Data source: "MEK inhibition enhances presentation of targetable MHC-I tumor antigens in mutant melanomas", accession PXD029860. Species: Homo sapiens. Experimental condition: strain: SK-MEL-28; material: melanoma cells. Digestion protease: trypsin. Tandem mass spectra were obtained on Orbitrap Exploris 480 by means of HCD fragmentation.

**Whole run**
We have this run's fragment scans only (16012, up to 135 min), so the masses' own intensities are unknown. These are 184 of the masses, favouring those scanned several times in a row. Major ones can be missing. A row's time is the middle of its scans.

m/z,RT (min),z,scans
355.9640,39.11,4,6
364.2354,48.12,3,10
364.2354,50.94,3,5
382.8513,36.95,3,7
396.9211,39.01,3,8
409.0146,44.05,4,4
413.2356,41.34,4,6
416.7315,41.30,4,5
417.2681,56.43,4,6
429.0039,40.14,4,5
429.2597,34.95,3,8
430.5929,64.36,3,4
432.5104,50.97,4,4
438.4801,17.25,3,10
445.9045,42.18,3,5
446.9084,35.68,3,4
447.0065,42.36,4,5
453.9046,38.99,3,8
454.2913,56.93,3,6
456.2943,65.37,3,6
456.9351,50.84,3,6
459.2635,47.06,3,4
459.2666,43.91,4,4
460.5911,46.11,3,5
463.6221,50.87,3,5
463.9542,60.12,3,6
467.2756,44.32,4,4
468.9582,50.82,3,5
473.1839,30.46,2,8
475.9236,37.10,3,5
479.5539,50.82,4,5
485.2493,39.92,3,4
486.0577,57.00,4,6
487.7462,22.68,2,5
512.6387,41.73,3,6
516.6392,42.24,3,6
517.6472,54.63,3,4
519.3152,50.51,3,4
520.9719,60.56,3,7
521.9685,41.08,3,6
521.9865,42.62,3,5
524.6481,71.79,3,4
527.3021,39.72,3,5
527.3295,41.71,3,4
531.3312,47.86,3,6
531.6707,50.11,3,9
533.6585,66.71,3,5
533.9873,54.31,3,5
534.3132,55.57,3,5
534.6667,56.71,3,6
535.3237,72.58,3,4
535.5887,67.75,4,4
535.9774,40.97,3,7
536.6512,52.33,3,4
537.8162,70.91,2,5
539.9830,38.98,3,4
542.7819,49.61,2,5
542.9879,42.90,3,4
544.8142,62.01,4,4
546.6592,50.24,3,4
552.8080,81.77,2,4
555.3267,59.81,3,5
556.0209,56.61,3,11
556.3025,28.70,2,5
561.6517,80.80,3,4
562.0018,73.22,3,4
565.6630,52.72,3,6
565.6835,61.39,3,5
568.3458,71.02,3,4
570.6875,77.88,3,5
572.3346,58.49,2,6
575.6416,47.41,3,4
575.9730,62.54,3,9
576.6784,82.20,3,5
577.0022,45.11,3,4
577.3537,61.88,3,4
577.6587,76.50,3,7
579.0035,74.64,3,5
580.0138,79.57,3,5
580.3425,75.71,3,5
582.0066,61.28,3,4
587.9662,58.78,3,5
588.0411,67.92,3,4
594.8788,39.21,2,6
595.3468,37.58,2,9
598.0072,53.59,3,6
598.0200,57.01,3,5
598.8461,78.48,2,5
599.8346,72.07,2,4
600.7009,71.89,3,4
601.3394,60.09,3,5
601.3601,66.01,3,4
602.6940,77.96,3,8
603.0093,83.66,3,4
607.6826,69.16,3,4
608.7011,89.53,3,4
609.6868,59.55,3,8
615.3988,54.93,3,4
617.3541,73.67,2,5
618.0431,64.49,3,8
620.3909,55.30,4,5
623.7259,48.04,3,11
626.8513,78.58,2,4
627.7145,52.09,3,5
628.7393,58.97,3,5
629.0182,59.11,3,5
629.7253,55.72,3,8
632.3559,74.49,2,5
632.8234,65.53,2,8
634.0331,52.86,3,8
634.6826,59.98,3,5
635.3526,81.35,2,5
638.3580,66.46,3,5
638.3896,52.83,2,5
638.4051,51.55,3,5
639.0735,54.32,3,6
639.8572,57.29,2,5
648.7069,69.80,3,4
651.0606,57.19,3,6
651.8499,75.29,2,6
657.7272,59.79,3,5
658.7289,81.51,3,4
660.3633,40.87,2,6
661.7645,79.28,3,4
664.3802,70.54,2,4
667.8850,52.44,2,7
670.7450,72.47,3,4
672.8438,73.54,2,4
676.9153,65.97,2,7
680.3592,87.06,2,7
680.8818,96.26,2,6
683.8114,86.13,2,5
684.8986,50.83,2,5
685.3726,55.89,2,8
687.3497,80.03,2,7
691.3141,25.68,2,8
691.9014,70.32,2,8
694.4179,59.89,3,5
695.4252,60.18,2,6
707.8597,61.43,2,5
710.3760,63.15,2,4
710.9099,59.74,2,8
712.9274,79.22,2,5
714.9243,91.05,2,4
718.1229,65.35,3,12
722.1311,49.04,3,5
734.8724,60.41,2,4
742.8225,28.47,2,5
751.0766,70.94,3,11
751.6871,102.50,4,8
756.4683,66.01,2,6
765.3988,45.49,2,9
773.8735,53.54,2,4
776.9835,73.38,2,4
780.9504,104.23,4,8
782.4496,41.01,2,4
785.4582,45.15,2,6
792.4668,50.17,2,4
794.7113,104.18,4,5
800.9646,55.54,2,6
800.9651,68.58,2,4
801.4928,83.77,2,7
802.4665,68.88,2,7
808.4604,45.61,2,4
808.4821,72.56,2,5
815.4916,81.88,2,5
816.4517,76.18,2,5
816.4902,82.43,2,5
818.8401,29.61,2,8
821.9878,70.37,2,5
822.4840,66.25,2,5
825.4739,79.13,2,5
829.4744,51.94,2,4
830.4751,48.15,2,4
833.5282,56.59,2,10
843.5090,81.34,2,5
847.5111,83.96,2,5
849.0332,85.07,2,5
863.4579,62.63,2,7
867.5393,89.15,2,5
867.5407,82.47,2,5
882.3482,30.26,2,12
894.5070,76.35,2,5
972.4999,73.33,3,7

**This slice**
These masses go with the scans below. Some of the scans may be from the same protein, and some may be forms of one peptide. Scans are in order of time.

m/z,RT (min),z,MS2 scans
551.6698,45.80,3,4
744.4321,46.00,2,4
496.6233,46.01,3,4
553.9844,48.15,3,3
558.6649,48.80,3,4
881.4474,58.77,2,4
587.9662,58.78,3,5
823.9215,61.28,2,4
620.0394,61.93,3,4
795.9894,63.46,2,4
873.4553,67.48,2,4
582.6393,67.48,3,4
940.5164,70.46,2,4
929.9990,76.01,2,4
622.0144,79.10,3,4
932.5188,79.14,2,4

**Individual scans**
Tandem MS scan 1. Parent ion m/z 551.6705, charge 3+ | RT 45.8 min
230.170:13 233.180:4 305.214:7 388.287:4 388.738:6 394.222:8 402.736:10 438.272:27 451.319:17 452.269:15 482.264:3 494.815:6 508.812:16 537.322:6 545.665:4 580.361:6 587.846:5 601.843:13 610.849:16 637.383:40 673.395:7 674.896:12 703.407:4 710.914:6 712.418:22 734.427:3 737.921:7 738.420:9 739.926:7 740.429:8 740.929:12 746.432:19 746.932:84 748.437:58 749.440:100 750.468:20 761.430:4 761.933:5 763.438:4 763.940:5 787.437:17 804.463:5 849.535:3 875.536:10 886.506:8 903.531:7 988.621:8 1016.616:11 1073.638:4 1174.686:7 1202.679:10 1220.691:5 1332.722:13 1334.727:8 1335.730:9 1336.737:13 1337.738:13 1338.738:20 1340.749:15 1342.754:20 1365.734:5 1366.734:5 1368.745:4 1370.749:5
Assignments:
cleaved tag: 305.21
b4-NH3++: 394.22
b4++: 402.74
y1: 451.32
b5++: 452.27
b6++: 508.81
b7++: 537.32
prec-H2O+++: 545.67
y2: 580.36
y8-H2O++: 587.85
b8++: 601.84
y3: 637.38
b3-NH3: 673.40
y4: 750.47
b4-NH3: 787.44
b4: 804.46
y5: 849.54
a5: 875.54
b5-NH3: 886.51
b5: 903.53
a6: 988.62
b6: 1016.62
b7: 1073.64
a8: 1174.69
b8: 1202.68
Proposed peptide: [TMTpro]-RTQNVLGEK[TMTpro] (confident)
Protein: Small ribosomal subunit protein uS3 (RPS3, P23396)

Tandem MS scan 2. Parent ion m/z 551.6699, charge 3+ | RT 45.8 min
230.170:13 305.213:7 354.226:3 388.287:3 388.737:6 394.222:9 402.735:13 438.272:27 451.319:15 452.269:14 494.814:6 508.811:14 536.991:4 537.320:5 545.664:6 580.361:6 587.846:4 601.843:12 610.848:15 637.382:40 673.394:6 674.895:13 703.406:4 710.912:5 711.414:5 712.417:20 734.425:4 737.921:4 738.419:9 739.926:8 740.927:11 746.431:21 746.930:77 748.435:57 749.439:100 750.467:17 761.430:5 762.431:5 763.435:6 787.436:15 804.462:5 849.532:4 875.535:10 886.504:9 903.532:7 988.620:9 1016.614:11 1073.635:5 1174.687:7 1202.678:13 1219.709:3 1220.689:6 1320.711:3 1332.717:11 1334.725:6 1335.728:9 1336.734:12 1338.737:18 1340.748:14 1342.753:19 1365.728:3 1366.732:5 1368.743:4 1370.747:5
The same precursor as scan 1 and at about the same time. Recurring here: scan 1's b7++, b8, b8++, y1, y2, y3, y4 and y5.
Assignments:
cleaved tag: 305.21
b4-NH3++: 394.22
b4++: 402.74
y1: 451.32
b5++: 452.27
b6++: 508.81
b7++: 537.32
prec-H2O+++: 545.66
y2: 580.36
y8-H2O++: 587.85
b8++: 601.84
y3: 637.38
b3-NH3: 673.39
y4: 750.47
b4-NH3: 787.44
b4: 804.46
y5: 849.53
a5: 875.54
b5-NH3: 886.50
b5: 903.53
a6: 988.62
b6: 1016.61
b7: 1073.64
a8: 1174.69
b8: 1202.68
Proposed peptide: [TMTpro]-RTQNVLGEK[TMTpro] (confident)
Protein: Small ribosomal subunit protein uS3 (RPS3, P23396)

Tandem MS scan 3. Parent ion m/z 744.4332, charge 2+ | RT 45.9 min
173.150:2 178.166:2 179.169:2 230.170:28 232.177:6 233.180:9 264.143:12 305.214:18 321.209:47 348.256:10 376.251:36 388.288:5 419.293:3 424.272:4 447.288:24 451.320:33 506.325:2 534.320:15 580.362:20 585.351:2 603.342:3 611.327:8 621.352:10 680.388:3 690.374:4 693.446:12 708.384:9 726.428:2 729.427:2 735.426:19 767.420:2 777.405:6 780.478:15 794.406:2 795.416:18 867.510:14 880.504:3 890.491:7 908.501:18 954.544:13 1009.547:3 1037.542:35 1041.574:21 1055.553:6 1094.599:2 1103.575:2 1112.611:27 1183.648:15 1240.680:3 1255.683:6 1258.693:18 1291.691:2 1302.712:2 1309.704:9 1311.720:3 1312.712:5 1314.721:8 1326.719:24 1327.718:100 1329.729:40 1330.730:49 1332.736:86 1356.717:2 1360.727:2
Assignments:
cleaved tag: 305.21
a1: 348.26
b1: 376.25
a2: 419.29
b2: 447.29
y1: 451.32
a3: 506.33
b3: 534.32
y2: 580.36
b4-H2O: 603.34
b4: 621.35
a5: 680.39
b5-H2O: 690.37
y3: 693.45
b5: 708.38
prec-H2O++: 735.43
a6: 767.42
b6-H2O: 777.41
y4: 780.48
b6: 795.42
y5: 867.51
a7: 880.50
b7-H2O: 890.49
b7: 908.50
y6: 954.54
a8: 1009.55
b8: 1037.54
y7: 1041.57
y8-H2O: 1094.60
y8: 1112.61
Proposed peptide: [TMTpro]-AASSSSLEK[TMTpro] (confident)
Protein: Actin, cytoplasmic 2 (ACTG1, P63261) (or a close relative)

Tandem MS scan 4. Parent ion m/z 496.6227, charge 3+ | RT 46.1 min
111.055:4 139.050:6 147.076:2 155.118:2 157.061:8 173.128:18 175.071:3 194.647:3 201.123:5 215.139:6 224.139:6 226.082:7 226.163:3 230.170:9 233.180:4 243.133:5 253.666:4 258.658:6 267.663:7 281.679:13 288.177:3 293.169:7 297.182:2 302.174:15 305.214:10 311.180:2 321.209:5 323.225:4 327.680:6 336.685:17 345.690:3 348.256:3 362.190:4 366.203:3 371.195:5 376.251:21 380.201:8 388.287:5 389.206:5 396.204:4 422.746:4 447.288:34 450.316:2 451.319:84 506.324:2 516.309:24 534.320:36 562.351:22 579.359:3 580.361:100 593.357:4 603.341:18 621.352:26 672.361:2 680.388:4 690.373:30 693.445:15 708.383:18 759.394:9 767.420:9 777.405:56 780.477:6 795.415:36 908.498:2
The same neutral mass as scan 3, at another charge and at about the same time. The peaks in common include scan 3's b4, b5, b6, b7, y1, y2, y3 and y4.
Assignments:
internal SS-CO: 147.08
internal SS-H2O: 157.06
internal SL-CO: 173.13
internal SS: 175.07
internal SL: 201.12
internal LE-CO: 215.14
y1++: 226.16
internal LE: 243.13
y2-H2O++: 281.68
cleaved tag: 305.21
a1: 348.26
b1: 376.25
b2: 447.29
y1: 451.32
a3: 506.32
b3-H2O: 516.31
b3: 534.32
y2-H2O: 562.35
y2: 580.36
a4: 593.36
b4-H2O: 603.34
b4: 621.35
a5: 680.39
b5-H2O: 690.37
y3: 693.45
b5: 708.38
a6: 767.42
b6-H2O: 777.41
y4: 780.48
b6: 795.42
b7: 908.50
Proposed peptide: [TMTpro]-AASSSSLEK[TMTpro] (confident)
Protein: Actin, cytoplasmic 2 (ACTG1, P63261) (or a close relative)

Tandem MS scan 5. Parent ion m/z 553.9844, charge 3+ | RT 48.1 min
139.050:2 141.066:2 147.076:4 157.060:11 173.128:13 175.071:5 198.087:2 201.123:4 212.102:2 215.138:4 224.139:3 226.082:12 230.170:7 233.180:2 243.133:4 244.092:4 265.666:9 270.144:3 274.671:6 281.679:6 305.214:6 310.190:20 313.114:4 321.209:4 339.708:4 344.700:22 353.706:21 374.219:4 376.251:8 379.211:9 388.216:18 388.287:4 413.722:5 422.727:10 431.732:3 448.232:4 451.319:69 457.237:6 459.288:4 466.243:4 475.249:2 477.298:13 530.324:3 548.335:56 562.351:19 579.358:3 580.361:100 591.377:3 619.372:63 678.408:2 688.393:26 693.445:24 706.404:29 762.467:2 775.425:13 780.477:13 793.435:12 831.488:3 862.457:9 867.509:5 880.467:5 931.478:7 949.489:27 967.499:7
Compared with scan 3, the neutral mass is about 172.08 Da heavier. The peaks in common include that scan's b1, y1, y2, y3, y4 and y5. Moved by the same mass: that scan's b2 to 619.37 (b4 here), b3 to 706.40 (b5 here), b4 to 793.44 (b6 here), b5 to 880.47 (b7 here), b6 to 967.50 (b8 here).
Assignments:
internal SS-CO: 147.08
internal SS-H2O: 157.06
internal SL-CO: 173.13
internal SS: 175.07
internal SL: 201.12
internal LE-CO: 215.14
internal LE: 243.13
y2-H2O++: 281.68
cleaved tag: 305.21
b1: 376.25
y1: 451.32
b2-H2O: 459.29
b2: 477.30
b3-H2O: 530.32
b3: 548.34
y2-H2O: 562.35
y2: 580.36
a4: 591.38
b4: 619.37
a5: 678.41
b5-H2O: 688.39
y3: 693.45
b5: 706.40
y4-H2O: 762.47
b6-H2O: 775.43
y4: 780.48
b6: 793.44
b7-H2O: 862.46
y5: 867.51
b7: 880.47
b8-H2O: 949.49
b8: 967.50
Proposed peptide: [TMTpro]-ATAASSSSLEK[TMTpro] (confident)
Protein: Actin, cytoplasmic 2 (ACTG1, P63261) (or a close relative)

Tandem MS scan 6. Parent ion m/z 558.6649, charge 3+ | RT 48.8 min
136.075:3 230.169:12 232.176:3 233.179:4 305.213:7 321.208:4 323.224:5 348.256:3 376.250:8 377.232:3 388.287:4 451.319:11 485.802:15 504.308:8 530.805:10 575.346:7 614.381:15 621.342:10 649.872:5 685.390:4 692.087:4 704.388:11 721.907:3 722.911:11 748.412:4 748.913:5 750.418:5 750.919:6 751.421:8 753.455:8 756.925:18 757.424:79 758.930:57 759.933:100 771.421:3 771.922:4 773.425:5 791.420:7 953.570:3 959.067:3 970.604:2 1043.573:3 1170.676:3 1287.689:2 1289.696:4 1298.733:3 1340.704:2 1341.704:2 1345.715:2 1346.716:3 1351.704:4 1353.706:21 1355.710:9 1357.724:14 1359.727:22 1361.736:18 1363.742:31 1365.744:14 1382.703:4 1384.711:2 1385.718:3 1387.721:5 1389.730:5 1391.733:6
Assignments:
imm. Y: 136.08
cleaved tag: 305.21
a1: 348.26
b1: 376.25
y3-NH3++: 377.23
y1: 451.32
y5++: 485.80
b2: 504.31
b7++: 530.81
b3: 575.35
y2: 614.38
y8++: 649.87
b4: 704.39
y3-NH3: 753.46
b5: 791.42
y5-NH3: 953.57
y5: 970.60
b7-NH3: 1043.57
y7: 1170.68
y8: 1298.73
Proposed peptide: [TMTpro]-AQAESLRYK[TMTpro] (confident)
Protein: Small ribosomal subunit protein uS3 (RPS3, P23396)

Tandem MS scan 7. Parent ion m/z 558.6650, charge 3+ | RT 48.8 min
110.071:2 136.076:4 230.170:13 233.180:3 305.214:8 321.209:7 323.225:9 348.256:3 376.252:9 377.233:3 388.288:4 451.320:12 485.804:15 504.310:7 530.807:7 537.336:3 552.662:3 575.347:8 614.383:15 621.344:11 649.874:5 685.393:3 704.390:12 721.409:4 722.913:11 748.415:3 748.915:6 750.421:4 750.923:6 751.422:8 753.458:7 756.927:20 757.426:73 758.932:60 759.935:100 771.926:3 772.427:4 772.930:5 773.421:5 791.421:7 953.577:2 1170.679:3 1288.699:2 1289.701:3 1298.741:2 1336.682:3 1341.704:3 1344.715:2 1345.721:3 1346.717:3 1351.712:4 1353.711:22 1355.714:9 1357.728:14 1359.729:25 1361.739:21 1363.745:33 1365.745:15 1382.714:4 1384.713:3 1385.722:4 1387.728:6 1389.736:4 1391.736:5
The same precursor as scan 6 and at about the same time. Recurring here: that scan's b5, b7++, y1, y2, y5++, y7, y8 and y8++.
Assignments:
imm. Y: 136.08
cleaved tag: 305.21
a1: 348.26
b1: 376.25
y3-NH3++: 377.23
y1: 451.32
y5++: 485.80
b2: 504.31
b7++: 530.81
prec-H2O+++: 552.66
b3: 575.35
y2: 614.38
y8++: 649.87
b4: 704.39
y3-NH3: 753.46
b5: 791.42
y5-NH3: 953.58
y7: 1170.68
y8: 1298.74
Proposed peptide: [TMTpro]-AQAESLRYK[TMTpro] (confident)
Protein: Small ribosomal subunit protein uS3 (RPS3, P23396)

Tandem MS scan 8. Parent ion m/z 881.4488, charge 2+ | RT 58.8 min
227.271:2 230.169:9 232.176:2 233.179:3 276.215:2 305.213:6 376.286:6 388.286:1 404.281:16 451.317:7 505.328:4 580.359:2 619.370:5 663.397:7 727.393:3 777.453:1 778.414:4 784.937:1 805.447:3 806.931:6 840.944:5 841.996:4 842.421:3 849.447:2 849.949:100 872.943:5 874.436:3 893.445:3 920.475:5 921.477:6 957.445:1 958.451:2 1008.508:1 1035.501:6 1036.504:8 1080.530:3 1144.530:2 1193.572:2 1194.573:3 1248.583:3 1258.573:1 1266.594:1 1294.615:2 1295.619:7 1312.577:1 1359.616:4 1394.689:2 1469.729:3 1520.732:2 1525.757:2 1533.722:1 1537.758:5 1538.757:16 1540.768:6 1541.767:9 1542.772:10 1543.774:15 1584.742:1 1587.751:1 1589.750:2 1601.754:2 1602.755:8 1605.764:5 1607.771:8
Assignments:
cleaved tag: 305.21
a1: 376.29
b1: 404.28
y1: 451.32
b2: 505.33
y2: 580.36
b3: 619.37
y3-CH4SO: 663.40
y3: 727.39
a4: 777.45
b4: 805.45
y4: 842.42
prec-CH4SO++: 849.45
y5-CH4SO: 893.45
b5: 920.48
b5 isotope: 921.48
y5: 957.45
b6: 1035.50
y7-CH4SO: 1193.57
y8-CH4SO: 1294.62
Proposed peptide: [TMTpro]-VTNWDDM[Oxidation]EK[TMTpro] (confident)
Protein: Actin, cytoplasmic 2 (ACTG1, P63261) (or a close relative)

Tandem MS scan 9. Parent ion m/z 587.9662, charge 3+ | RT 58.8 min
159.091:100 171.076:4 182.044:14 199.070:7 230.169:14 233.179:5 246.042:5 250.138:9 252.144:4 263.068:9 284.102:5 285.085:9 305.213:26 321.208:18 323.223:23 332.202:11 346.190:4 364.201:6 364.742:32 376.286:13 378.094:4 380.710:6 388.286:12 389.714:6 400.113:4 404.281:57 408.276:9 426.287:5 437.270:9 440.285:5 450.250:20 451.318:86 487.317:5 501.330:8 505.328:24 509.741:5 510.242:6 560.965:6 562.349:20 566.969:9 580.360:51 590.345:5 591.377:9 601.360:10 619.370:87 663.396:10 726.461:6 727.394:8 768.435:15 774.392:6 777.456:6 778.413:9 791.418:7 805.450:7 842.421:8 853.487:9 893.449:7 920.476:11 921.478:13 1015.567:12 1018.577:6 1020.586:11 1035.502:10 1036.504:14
Same neutral mass as scan 8, at another charge and at about the same time. Shared peaks include that scan's b3, b4, b5, b6, y1, y2, y3 and y4.
Assignments:
imm. W: 159.09
internal DM[Oxidation]: 263.07
cleaved tag: 305.21
y3-CH4SO++: 332.20
y3++: 364.20
a1: 376.29
internal DDM[Oxidation]: 378.09
b1: 404.28
y1: 451.32
b2-H2O: 487.32
b2: 505.33
y2-H2O: 562.35
y2: 580.36
a3: 591.38
b3-H2O: 601.36
b3: 619.37
y3-CH4SO: 663.40
y3: 727.39
a4: 777.46
b4: 805.45
y4: 842.42
y5-CH4SO: 893.45
b5: 920.48
b6: 1035.50
Proposed peptide: [TMTpro]-VTNWDDM[Oxidation]EK[TMTpro] (fairly confident)
Protein: Actin, cytoplasmic 2 (ACTG1, P63261) (or a close relative)

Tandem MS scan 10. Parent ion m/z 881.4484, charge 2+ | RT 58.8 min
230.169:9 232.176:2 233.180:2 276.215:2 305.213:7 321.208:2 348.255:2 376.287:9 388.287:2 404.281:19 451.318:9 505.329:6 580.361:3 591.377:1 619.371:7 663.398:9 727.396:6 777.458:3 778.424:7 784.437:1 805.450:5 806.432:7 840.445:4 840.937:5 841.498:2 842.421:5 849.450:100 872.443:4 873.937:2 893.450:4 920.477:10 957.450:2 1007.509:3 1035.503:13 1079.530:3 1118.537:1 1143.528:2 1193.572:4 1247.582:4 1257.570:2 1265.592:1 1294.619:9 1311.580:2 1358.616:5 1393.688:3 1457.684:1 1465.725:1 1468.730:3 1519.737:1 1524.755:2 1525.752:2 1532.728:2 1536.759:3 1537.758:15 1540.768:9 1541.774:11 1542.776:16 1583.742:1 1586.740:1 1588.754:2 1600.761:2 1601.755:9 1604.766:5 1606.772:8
The same precursor as scan 8 and at about the same time. Recurring here: scan 8's b4, b5, b6, y1, y2, y3, y4 and y5.
Assignments:
cleaved tag: 305.21
a1: 376.29
b1: 404.28
y1: 451.32
b2: 505.33
y2: 580.36
a3: 591.38
b3: 619.37
y3-CH4SO: 663.40
y3: 727.40
a4: 777.46
y4-CH4SO: 778.42
b4: 805.45
y4: 842.42
prec-CH4SO++: 849.45
prec-H2O++: 872.44
y5-CH4SO: 893.45
b5: 920.48
y5: 957.45
a6: 1007.51
b6: 1035.50
y6-CH4SO: 1079.53
b7-CH4SO: 1118.54
y6: 1143.53
y7-CH4SO: 1193.57
b8-CH4SO: 1247.58
y7: 1257.57
y8-CH4SO: 1294.62
b8: 1311.58
y8: 1358.62
Proposed peptide: [TMTpro]-VTNWDDM[Oxidation]EK[TMTpro] (confident)
Protein: Actin, cytoplasmic 2 (ACTG1, P63261) (or a close relative)

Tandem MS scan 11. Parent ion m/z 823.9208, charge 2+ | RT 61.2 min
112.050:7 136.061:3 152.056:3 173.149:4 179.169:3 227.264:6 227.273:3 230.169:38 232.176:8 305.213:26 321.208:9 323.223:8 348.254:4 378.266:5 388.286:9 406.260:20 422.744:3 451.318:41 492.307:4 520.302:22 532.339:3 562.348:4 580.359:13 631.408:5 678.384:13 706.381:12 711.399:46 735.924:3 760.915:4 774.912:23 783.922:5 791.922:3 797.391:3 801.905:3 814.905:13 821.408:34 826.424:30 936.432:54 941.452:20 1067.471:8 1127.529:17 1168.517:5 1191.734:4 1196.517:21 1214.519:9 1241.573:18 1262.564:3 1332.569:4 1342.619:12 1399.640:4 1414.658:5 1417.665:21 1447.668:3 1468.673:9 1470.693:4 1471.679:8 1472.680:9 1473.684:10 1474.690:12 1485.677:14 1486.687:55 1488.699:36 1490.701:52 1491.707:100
Relative to scan 10, this peptide measures about 115.06 Da lighter. Shared peaks include scan 10's y1 and y2. Moved by the same mass: scan 10's b8 to 1196.52 (b7 here).
Assignments:
cleaved tag: 305.21
a1: 378.27
b1: 406.26
y1: 451.32
a2: 492.31
b2: 520.30
y2-H2O: 562.35
y2: 580.36
a3: 678.38
b3: 706.38
y3: 711.40
prec-H2O++: 814.91
b4: 821.41
y4: 826.42
b5: 936.43
y5: 941.45
b6: 1067.47
y6: 1127.53
a7: 1168.52
b7: 1196.52
y7: 1241.57
Proposed peptide: [TMTpro]-TNWDDMEK[TMTpro] (confident)
Protein: Actin, cytoplasmic 2 (ACTG1, P63261) (or a close relative)

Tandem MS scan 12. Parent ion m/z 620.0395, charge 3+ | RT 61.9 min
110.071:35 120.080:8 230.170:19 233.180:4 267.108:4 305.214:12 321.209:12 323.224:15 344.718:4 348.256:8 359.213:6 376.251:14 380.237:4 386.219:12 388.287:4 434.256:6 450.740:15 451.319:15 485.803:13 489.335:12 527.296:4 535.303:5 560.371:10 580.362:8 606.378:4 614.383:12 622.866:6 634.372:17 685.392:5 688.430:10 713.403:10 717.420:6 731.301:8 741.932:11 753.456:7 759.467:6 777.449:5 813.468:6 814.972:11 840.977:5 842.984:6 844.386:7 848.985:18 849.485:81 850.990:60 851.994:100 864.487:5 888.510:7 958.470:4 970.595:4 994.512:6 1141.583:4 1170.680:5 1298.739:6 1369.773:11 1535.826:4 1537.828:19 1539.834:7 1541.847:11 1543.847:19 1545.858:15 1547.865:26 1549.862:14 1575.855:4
Against scan 7, the neutral mass is about 184.12 Da heavier. The peaks in common include that scan's b1, y1, y2, y5++, y7 and y8. Shifted by that mass, divided by the ion's charge: that scan's b2 to 688.43 (b4 here), b3 to 759.47 (b5 here), b4 to 888.51 (b6 here), b7++ to 622.87 (b9++ here), y8++ to 741.93 (y10++ here).
Assignments:
cleaved tag: 305.21
a1: 348.26
b1: 376.25
y1: 451.32
y5++: 485.80
b2: 489.34
b3: 560.37
y2: 614.38
b9++: 622.87
y9++: 685.39
b4: 688.43
y10++: 741.93
y3-NH3: 753.46
b5: 759.47
b6: 888.51
y5: 970.60
y7: 1170.68
y8: 1298.74
y9: 1369.77
Proposed peptide: [TMTpro]-AIAQAESLRYK[TMTpro] (confident)
Protein: Small ribosomal subunit protein uS3 (RPS3, P23396)

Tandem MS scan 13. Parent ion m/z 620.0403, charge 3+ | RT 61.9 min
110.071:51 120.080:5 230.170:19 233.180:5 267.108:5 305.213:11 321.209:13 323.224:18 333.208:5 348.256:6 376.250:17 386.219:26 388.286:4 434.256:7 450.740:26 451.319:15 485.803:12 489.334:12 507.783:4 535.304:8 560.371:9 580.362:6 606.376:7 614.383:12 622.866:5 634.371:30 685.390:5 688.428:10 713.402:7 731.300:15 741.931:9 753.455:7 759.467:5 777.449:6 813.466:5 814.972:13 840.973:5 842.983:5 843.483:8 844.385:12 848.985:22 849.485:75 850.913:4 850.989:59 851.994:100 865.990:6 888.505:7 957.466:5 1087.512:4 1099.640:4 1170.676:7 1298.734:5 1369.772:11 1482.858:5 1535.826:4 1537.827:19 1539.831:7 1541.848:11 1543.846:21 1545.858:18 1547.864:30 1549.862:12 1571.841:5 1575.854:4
Same precursor as scan 12 and at about the same time. Recurring here: scan 12's y1, y2, y5++, y7, y8, y9, y9++ and y10++.
Assignments:
cleaved tag: 305.21
a1: 348.26
b1: 376.25
y1: 451.32
y5++: 485.80
b2: 489.33
b3: 560.37
y2: 614.38
b9++: 622.87
y9++: 685.39
b4: 688.43
y10++: 741.93
y3-NH3: 753.46
b5: 759.47
b6: 888.51
y6: 1099.64
y7: 1170.68
y8: 1298.73
y9: 1369.77
y10: 1482.86
Proposed peptide: [TMTpro]-AIAQAESLRYK[TMTpro] (confident)
Protein: Small ribosomal subunit protein uS3 (RPS3, P23396)

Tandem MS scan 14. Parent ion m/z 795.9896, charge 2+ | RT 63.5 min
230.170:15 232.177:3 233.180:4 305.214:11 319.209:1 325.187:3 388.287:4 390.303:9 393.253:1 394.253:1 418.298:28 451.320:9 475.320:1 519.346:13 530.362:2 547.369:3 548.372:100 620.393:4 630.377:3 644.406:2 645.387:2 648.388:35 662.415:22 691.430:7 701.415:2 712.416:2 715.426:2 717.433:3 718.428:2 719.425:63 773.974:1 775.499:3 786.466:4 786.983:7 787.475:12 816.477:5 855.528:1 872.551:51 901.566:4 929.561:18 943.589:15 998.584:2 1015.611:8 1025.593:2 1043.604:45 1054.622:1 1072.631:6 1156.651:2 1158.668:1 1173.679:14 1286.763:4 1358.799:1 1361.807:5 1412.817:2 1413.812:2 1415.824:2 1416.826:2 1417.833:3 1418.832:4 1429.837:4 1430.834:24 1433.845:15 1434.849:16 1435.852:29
Assignments:
cleaved tag: 305.21
internal PLN: 325.19
a1: 390.30
b1: 418.30
y1: 451.32
b2: 519.35
y2-H2O: 530.36
y2: 548.37
a3: 620.39
b3-H2O: 630.38
y3-H2O: 644.41
y3-NH3: 645.39
b3: 648.39
y3: 662.42
a4: 691.43
b4-H2O: 701.42
b4: 719.43
y4: 775.50
prec-H2O++: 786.98
prec-NH3++: 787.48
b5: 816.48
y5-NH3: 855.53
y5: 872.55
a6: 901.57
b6: 929.56
y6: 943.59
a7: 1015.61
b7-H2O: 1025.59
b7: 1043.60
y7-H2O: 1054.62
y7: 1072.63
y8-NH3: 1156.65
y8: 1173.68
Proposed peptide: [TMTpro]-LTEAPLNPK[TMTpro] (confident)
Protein: Actin, cytoplasmic 2 (ACTG1, P63261) (or a close relative)

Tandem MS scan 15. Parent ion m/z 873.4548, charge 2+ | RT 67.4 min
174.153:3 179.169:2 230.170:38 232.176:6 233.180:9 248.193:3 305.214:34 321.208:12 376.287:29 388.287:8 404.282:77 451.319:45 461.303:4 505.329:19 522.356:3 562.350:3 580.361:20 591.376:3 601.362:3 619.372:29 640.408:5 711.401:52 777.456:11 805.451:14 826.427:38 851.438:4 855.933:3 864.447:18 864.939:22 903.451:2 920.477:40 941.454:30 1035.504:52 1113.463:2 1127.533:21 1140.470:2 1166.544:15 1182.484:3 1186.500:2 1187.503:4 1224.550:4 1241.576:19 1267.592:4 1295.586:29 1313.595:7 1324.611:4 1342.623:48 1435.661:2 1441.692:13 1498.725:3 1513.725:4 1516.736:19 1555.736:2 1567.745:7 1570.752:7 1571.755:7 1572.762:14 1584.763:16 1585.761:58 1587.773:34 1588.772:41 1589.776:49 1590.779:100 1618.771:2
Relative to scan 9, the neutral mass is about 15.98 Da lighter. The peaks in common include scan 9's b1, b2, b3, b4, b5, b6, y1 and y2. Shifted by that mass: that scan's y3 to 711.40, y4 to 826.43.
Assignments:
cleaved tag: 305.21
a1: 376.29
b1: 404.28
y1: 451.32
b2: 505.33
y2-H2O: 562.35
y2: 580.36
a3: 591.38
b3-H2O: 601.36
b3: 619.37
y3: 711.40
a4: 777.46
b4: 805.45
y4: 826.43
prec-H2O++: 864.45
prec-NH3++: 864.94
b5-NH3: 903.45
b5: 920.48
y5: 941.45
b6: 1035.50
y6: 1127.53
b7: 1166.54
y7-NH3: 1224.55
y7: 1241.58
a8: 1267.59
b8: 1295.59
y8-H2O: 1324.61
y8: 1342.62
Proposed peptide: [TMTpro]-VTNWDDMEK[TMTpro] (confident)
Protein: Actin, cytoplasmic 2 (ACTG1, P63261) (or a close relative)

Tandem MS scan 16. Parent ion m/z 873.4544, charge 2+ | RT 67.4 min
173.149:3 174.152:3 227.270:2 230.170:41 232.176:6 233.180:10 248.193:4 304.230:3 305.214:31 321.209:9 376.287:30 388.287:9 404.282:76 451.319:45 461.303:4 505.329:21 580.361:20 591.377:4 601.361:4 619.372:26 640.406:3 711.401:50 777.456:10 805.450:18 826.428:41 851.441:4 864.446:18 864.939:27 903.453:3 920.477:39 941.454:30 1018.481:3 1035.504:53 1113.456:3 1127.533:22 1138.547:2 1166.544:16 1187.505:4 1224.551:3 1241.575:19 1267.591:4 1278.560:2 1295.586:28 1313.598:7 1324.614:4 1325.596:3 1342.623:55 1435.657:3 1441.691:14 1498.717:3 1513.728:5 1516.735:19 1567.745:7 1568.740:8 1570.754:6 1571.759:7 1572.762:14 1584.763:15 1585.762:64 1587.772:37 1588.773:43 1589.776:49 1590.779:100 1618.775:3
Same precursor as scan 15 and at about the same time. Shared peaks include that scan's y1, y2, y3, y4, y5, y6, y7 and y8.
Assignments:
cleaved tag: 305.21
a1: 376.29
b1: 404.28
y1: 451.32
b2: 505.33
y2: 580.36
a3: 591.38
b3-H2O: 601.36
b3: 619.37
y3: 711.40
a4: 777.46
b4: 805.45
y4: 826.43
prec-H2O++: 864.45
prec-NH3++: 864.94
b5-NH3: 903.45
b5: 920.48
y5: 941.45
b6-NH3: 1018.48
b6: 1035.50
y6: 1127.53
a7: 1138.55
b7: 1166.54
y7-NH3: 1224.55
y7: 1241.58
a8: 1267.59
b8-NH3: 1278.56
b8: 1295.59
y8-H2O: 1324.61
y8-NH3: 1325.60
y8: 1342.62
Proposed peptide: [TMTpro]-VTNWDDMEK[TMTpro] (confident)
Protein: Actin, cytoplasmic 2 (ACTG1, P63261) (or a close relative)

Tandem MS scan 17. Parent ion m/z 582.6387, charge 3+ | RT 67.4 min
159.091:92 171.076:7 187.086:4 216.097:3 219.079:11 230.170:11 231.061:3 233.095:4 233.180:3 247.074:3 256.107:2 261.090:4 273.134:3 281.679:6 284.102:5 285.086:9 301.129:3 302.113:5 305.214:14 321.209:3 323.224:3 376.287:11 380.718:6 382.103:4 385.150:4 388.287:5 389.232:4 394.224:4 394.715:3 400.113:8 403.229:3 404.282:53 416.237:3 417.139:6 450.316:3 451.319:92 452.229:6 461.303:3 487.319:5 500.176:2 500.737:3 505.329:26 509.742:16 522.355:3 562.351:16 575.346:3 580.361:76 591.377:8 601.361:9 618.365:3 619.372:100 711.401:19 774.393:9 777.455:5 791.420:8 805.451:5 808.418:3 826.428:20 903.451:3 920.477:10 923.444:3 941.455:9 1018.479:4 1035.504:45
Same neutral mass as scan 16, in a different charge state and at about the same time. The peaks in common include scan 16's b4, b5, b6, y1, y2, y3, y4 and y5.
Assignments:
imm. W: 159.09
internal TN: 216.10
internal DM-CO: 219.08
internal DD: 231.06
internal ME-CO: 233.10
internal DM: 247.07
internal ME: 261.09
internal NW-CO: 273.13
y2-H2O++: 281.68
internal NW: 301.13
internal WD: 302.11
cleaved tag: 305.21
a1: 376.29
b1: 404.28
internal WDD: 417.14
y1: 451.32
b2-H2O: 487.32
b2: 505.33
y2-H2O: 562.35
y2: 580.36
a3: 591.38
b3-H2O: 601.36
b3: 619.37
y3: 711.40
a4: 777.46
b4: 805.45
y4-H2O: 808.42
y4: 826.43
b5-NH3: 903.45
b5: 920.48
y5-H2O: 923.44
y5: 941.46
b6-NH3: 1018.48
b6: 1035.50
Proposed peptide: [TMTpro]-VTNWDDMEK[TMTpro] (confident)
Protein: Actin, cytoplasmic 2 (ACTG1, P63261) (or a close relative)

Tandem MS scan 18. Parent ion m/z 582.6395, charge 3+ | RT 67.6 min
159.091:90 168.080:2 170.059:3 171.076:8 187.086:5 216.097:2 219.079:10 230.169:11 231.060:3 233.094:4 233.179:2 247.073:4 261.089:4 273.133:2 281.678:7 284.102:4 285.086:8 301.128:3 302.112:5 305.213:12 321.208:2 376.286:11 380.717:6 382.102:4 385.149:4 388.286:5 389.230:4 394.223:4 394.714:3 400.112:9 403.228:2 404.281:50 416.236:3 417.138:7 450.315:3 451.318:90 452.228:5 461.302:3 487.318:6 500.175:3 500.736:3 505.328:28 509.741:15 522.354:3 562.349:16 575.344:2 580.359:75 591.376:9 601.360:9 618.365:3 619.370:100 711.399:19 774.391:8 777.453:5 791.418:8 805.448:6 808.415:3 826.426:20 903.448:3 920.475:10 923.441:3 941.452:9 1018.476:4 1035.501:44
Same neutral mass as scan 15, in a different charge state and at about the same time. Shared peaks include that scan's b4, b5, b6, y1, y2, y3, y4 and y5.
Assignments:
imm. W: 159.09
internal TN: 216.10
internal DM-CO: 219.08
internal DD: 231.06
internal ME-CO: 233.09
internal DM: 247.07
internal ME: 261.09
internal NW-CO: 273.13
y2-H2O++: 281.68
internal NW: 301.13
internal WD: 302.11
cleaved tag: 305.21
a1: 376.29
b1: 404.28
internal WDD: 417.14
y1: 451.32
b2-H2O: 487.32
b2: 505.33
y2-H2O: 562.35
y2: 580.36
a3: 591.38
b3-H2O: 601.36
b3: 619.37
y3: 711.40
a4: 777.45
b4: 805.45
y4-H2O: 808.42
y4: 826.43
b5-NH3: 903.45
b5: 920.48
y5-H2O: 923.44
y5: 941.45
b6-NH3: 1018.48
b6: 1035.50
Proposed peptide: [TMTpro]-VTNWDDMEK[TMTpro] (confident)
Protein: Actin, cytoplasmic 2 (ACTG1, P63261) (or a close relative)

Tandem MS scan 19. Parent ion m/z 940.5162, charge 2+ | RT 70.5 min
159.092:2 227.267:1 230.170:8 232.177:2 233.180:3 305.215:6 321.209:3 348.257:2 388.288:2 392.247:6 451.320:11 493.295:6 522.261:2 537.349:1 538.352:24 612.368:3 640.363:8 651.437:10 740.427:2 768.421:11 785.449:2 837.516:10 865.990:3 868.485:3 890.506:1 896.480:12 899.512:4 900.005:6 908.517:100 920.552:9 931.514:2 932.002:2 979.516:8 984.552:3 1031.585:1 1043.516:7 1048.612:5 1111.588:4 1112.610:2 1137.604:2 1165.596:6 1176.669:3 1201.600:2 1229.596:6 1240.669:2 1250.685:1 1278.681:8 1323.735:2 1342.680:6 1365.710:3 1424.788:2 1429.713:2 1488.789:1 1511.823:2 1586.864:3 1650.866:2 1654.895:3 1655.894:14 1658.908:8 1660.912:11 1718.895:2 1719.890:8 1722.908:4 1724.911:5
Assignments:
imm. W: 159.09
cleaved tag: 305.22
b1: 392.25
y1: 451.32
b2: 493.30
y2: 538.35
a3: 612.37
b3: 640.36
y3: 651.44
a4: 740.43
b4: 768.42
y4: 837.52
a5: 868.49
b5: 896.48
prec-CH4SO++: 908.52
y5-CH4SO: 920.55
prec-H2O++: 931.51
prec-NH3++: 932.00
b6-CH4SO: 979.52
y5: 984.55
b6: 1043.52
y6-CH4SO: 1048.61
y6: 1112.61
b7-CH4SO: 1165.60
y7-CH4SO: 1176.67
a7: 1201.60
b7: 1229.60
y7: 1240.67
b8-CH4SO: 1278.68
y8-CH4SO: 1323.74
b8: 1342.68
b9-CH4SO: 1365.71
y9-CH4SO: 1424.79
b9: 1429.71
y9: 1488.79
Proposed peptide: [TMTpro]-STFQQM[Oxidation]WISK[TMTpro] (confident)
Protein: Actin, cytoplasmic 2 (ACTG1, P63261) (or a close relative)

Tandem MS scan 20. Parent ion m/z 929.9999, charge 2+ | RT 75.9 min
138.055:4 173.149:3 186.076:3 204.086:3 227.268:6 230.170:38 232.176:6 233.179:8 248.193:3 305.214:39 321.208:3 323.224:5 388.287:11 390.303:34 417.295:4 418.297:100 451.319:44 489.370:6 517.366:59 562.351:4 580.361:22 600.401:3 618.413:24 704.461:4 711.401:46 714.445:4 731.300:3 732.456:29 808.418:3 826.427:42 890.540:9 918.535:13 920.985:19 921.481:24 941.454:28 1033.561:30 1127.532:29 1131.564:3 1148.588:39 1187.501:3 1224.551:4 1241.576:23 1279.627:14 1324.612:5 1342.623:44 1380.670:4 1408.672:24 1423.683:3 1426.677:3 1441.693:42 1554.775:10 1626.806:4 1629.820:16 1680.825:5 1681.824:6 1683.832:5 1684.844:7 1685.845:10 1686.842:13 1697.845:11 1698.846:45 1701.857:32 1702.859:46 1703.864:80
Compared with scan 18, the neutral mass is about 113.09 Da heavier. Recurring here: that scan's y1, y2, y3, y4 and y5. Shifted by that mass: scan 18's b1 to 517.37 (b2 here), b2 to 618.41 (b3 here), b3 to 732.46 (b4 here), b4 to 918.54 (b5 here), b5 to 1033.56 (b6 here).
Assignments:
cleaved tag: 305.21
a1: 390.30
b1: 418.30
y1: 451.32
a2: 489.37
b2: 517.37
y2-H2O: 562.35
y2: 580.36
b3-H2O: 600.40
b3: 618.41
a4: 704.46
y3: 711.40
b4-H2O: 714.45
b4: 732.46
y4-H2O: 808.42
y4: 826.43
a5: 890.54
b5: 918.54
prec-H2O++: 920.99
prec-NH3++: 921.48
y5: 941.45
b6: 1033.56
y6: 1127.53
b7-NH3: 1131.56
b7: 1148.59
y7-NH3: 1224.55
y7: 1241.58
b8: 1279.63
y8-H2O: 1324.61
y8: 1342.62
a9: 1380.67
b9: 1408.67
y9-H2O: 1423.68
y9: 1441.69
Proposed peptide: [TMTpro]-IVTNWDDMEK[TMTpro] (confident)
Protein: Actin, cytoplasmic 2 (ACTG1, P63261) (or a close relative)

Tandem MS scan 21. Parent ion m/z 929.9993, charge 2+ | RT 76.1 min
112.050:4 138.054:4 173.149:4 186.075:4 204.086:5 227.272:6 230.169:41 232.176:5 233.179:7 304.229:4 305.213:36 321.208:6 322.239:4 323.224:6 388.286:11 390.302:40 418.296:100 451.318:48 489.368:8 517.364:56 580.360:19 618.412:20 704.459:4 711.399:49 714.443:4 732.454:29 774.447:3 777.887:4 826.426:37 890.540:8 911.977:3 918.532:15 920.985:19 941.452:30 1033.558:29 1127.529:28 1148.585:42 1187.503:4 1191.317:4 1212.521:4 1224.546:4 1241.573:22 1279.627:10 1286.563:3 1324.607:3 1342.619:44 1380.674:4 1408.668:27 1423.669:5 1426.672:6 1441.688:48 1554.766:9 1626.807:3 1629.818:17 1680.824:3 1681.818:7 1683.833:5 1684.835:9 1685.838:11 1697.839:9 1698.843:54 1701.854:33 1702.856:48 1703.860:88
The same precursor as scan 20 and at about the same time. Recurring here: scan 20's y2, y3, y4, y5, y6, y7, y8 and y9.
Assignments:
cleaved tag: 305.21
a1: 390.30
b1: 418.30
y1: 451.32
a2: 489.37
b2: 517.36
y2: 580.36
b3: 618.41
a4: 704.46
y3: 711.40
b4-H2O: 714.44
b4: 732.45
y4: 826.43
a5: 890.54
b5: 918.53
prec-H2O++: 920.99
y5: 941.45
b6: 1033.56
y6: 1127.53
b7: 1148.59
y7-NH3: 1224.55
y7: 1241.57
b8: 1279.63
y8-H2O: 1324.61
y8: 1342.62
a9: 1380.67
b9: 1408.67
y9-H2O: 1423.67
y9: 1441.69
Proposed peptide: [TMTpro]-IVTNWDDMEK[TMTpro] (confident)
Protein: Actin, cytoplasmic 2 (ACTG1, P63261) (or a close relative)

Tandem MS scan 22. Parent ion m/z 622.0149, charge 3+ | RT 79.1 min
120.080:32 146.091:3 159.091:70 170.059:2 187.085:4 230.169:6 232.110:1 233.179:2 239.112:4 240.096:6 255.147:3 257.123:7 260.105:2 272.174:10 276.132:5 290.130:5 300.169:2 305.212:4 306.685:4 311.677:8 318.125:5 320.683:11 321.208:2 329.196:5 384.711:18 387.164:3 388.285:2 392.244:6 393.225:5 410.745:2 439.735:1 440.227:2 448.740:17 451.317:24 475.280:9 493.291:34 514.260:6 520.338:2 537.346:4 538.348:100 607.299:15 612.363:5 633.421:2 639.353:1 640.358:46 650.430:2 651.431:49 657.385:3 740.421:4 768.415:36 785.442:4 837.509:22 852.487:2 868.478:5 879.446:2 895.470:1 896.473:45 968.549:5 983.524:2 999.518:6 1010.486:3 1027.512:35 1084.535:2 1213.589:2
Against scan 19, this peptide measures about 15.99 Da lighter. Recurring here: that scan's b2, b3, b4, b5, y1, y2, y3 and y4. Shifted by that mass: that scan's b6 to 1027.51, b7 to 1213.59, y5 to 968.55.
Assignments:
imm. F: 120.08
imm. W: 159.09
internal QM-CO: 232.11
internal QQ: 257.12
internal QM: 260.11
internal WI-CO: 272.17
internal FQ: 276.13
internal MW-CO: 290.13
internal WI: 300.17
cleaved tag: 305.21
internal MW: 318.13
b1: 392.24
y4-NH3++: 410.75
y1: 451.32
b2-H2O: 475.28
b2: 493.29
y2-H2O: 520.34
y2: 538.35
a3: 612.36
y3-H2O: 633.42
b3: 640.36
y3: 651.43
a4: 740.42
b4: 768.42
y4: 837.51
a5: 868.48
b5-NH3: 879.45
b5: 896.47
y5: 968.55
a6: 999.52
b6-NH3: 1010.49
b6: 1027.51
b7: 1213.59
Proposed peptide: [TMTpro]-STFQQMWISK[TMTpro] (confident)
Protein: Actin, cytoplasmic 2 (ACTG1, P63261) (or a close relative)

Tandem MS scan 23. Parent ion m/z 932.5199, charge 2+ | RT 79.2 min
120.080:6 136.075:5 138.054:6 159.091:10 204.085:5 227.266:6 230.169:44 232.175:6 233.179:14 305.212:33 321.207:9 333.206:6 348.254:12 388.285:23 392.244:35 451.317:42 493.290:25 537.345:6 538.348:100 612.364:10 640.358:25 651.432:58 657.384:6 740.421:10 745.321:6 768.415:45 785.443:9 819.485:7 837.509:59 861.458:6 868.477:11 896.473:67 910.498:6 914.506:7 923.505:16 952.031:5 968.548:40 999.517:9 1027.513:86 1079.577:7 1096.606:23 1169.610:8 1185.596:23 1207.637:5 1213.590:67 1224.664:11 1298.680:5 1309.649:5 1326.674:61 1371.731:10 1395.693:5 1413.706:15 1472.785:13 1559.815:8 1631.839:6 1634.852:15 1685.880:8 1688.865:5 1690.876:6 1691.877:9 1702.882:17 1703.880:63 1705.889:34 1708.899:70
Same neutral mass as scan 22, at another charge and at about the same time. The peaks in common include scan 22's b5, b6, b7, y1, y2, y3, y4 and y5.
Assignments:
imm. F: 120.08
imm. W: 159.09
cleaved tag: 305.21
b1: 392.24
y1: 451.32
b2: 493.29
y2: 538.35
a3: 612.36
b3: 640.36
y3: 651.43
a4: 740.42
b4: 768.42
y4: 837.51
a5: 868.48
b5: 896.47
prec-H2O++: 923.51
y5: 968.55
a6: 999.52
b6: 1027.51
y6-NH3: 1079.58
y6: 1096.61
a7: 1185.60
y7-NH3: 1207.64
b7: 1213.59
y7: 1224.66
a8: 1298.68
b8-NH3: 1309.65
b8: 1326.67
y8: 1371.73
b9-H2O: 1395.69
b9: 1413.71
y9: 1472.79
Proposed peptide: [TMTpro]-STFQQMWISK[TMTpro] (confident)
Protein: Actin, cytoplasmic 2 (ACTG1, P63261) (or a close relative)

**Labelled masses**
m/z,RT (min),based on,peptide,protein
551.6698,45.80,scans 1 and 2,[TMTpro]-RTQNVLGEK[TMTpro],RPS3
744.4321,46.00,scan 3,[TMTpro]-AASSSSLEK[TMTpro],ACTG1 (or a close relative)
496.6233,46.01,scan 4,[TMTpro]-AASSSSLEK[TMTpro],ACTG1 (or a close relative)
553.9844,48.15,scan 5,[TMTpro]-ATAASSSSLEK[TMTpro],ACTG1 (or a close relative)
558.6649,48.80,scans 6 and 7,[TMTpro]-AQAESLRYK[TMTpro],RPS3
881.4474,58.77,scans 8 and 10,[TMTpro]-VTNWDDM[Oxidation]EK[TMTpro],ACTG1 (or a close relative)
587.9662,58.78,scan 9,[TMTpro]-VTNWDDM[Oxidation]EK[TMTpro],ACTG1 (or a close relative)
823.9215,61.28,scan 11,[TMTpro]-TNWDDMEK[TMTpro],ACTG1 (or a close relative)
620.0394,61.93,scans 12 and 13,[TMTpro]-AIAQAESLRYK[TMTpro],RPS3
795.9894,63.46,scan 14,[TMTpro]-LTEAPLNPK[TMTpro],ACTG1 (or a close relative)
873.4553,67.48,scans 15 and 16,[TMTpro]-VTNWDDMEK[TMTpro],ACTG1 (or a close relative)
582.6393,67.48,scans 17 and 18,[TMTpro]-VTNWDDMEK[TMTpro],ACTG1 (or a close relative)
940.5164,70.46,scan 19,[TMTpro]-STFQQM[Oxidation]WISK[TMTpro],ACTG1 (or a close relative)
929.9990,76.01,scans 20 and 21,[TMTpro]-IVTNWDDMEK[TMTpro],ACTG1 (or a close relative)
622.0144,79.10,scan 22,[TMTpro]-STFQQMWISK[TMTpro],ACTG1 (or a close relative)
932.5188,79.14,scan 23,[TMTpro]-STFQQMWISK[TMTpro],ACTG1 (or a close relative)

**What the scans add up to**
- Scans 1, 2, 6, 7, 12 and 13: 3 peptides of Small ribosomal subunit protein uS3 (RPS3, P23396). These scans cover residues 54-62 and 98-108 of its 243 residues.
- Scans 3, 4, 5, 8, 9, 10, 11, 14, 15, 16, 17, 18, 19, 20, 21, 22 and 23: 7 peptides of Actin, cytoplasmic 2 (ACTG1, P63261). These scans cover residues 75-84, 105-113, 228-238 and 350-359 of its 375 residues. Each could also come from a close relative.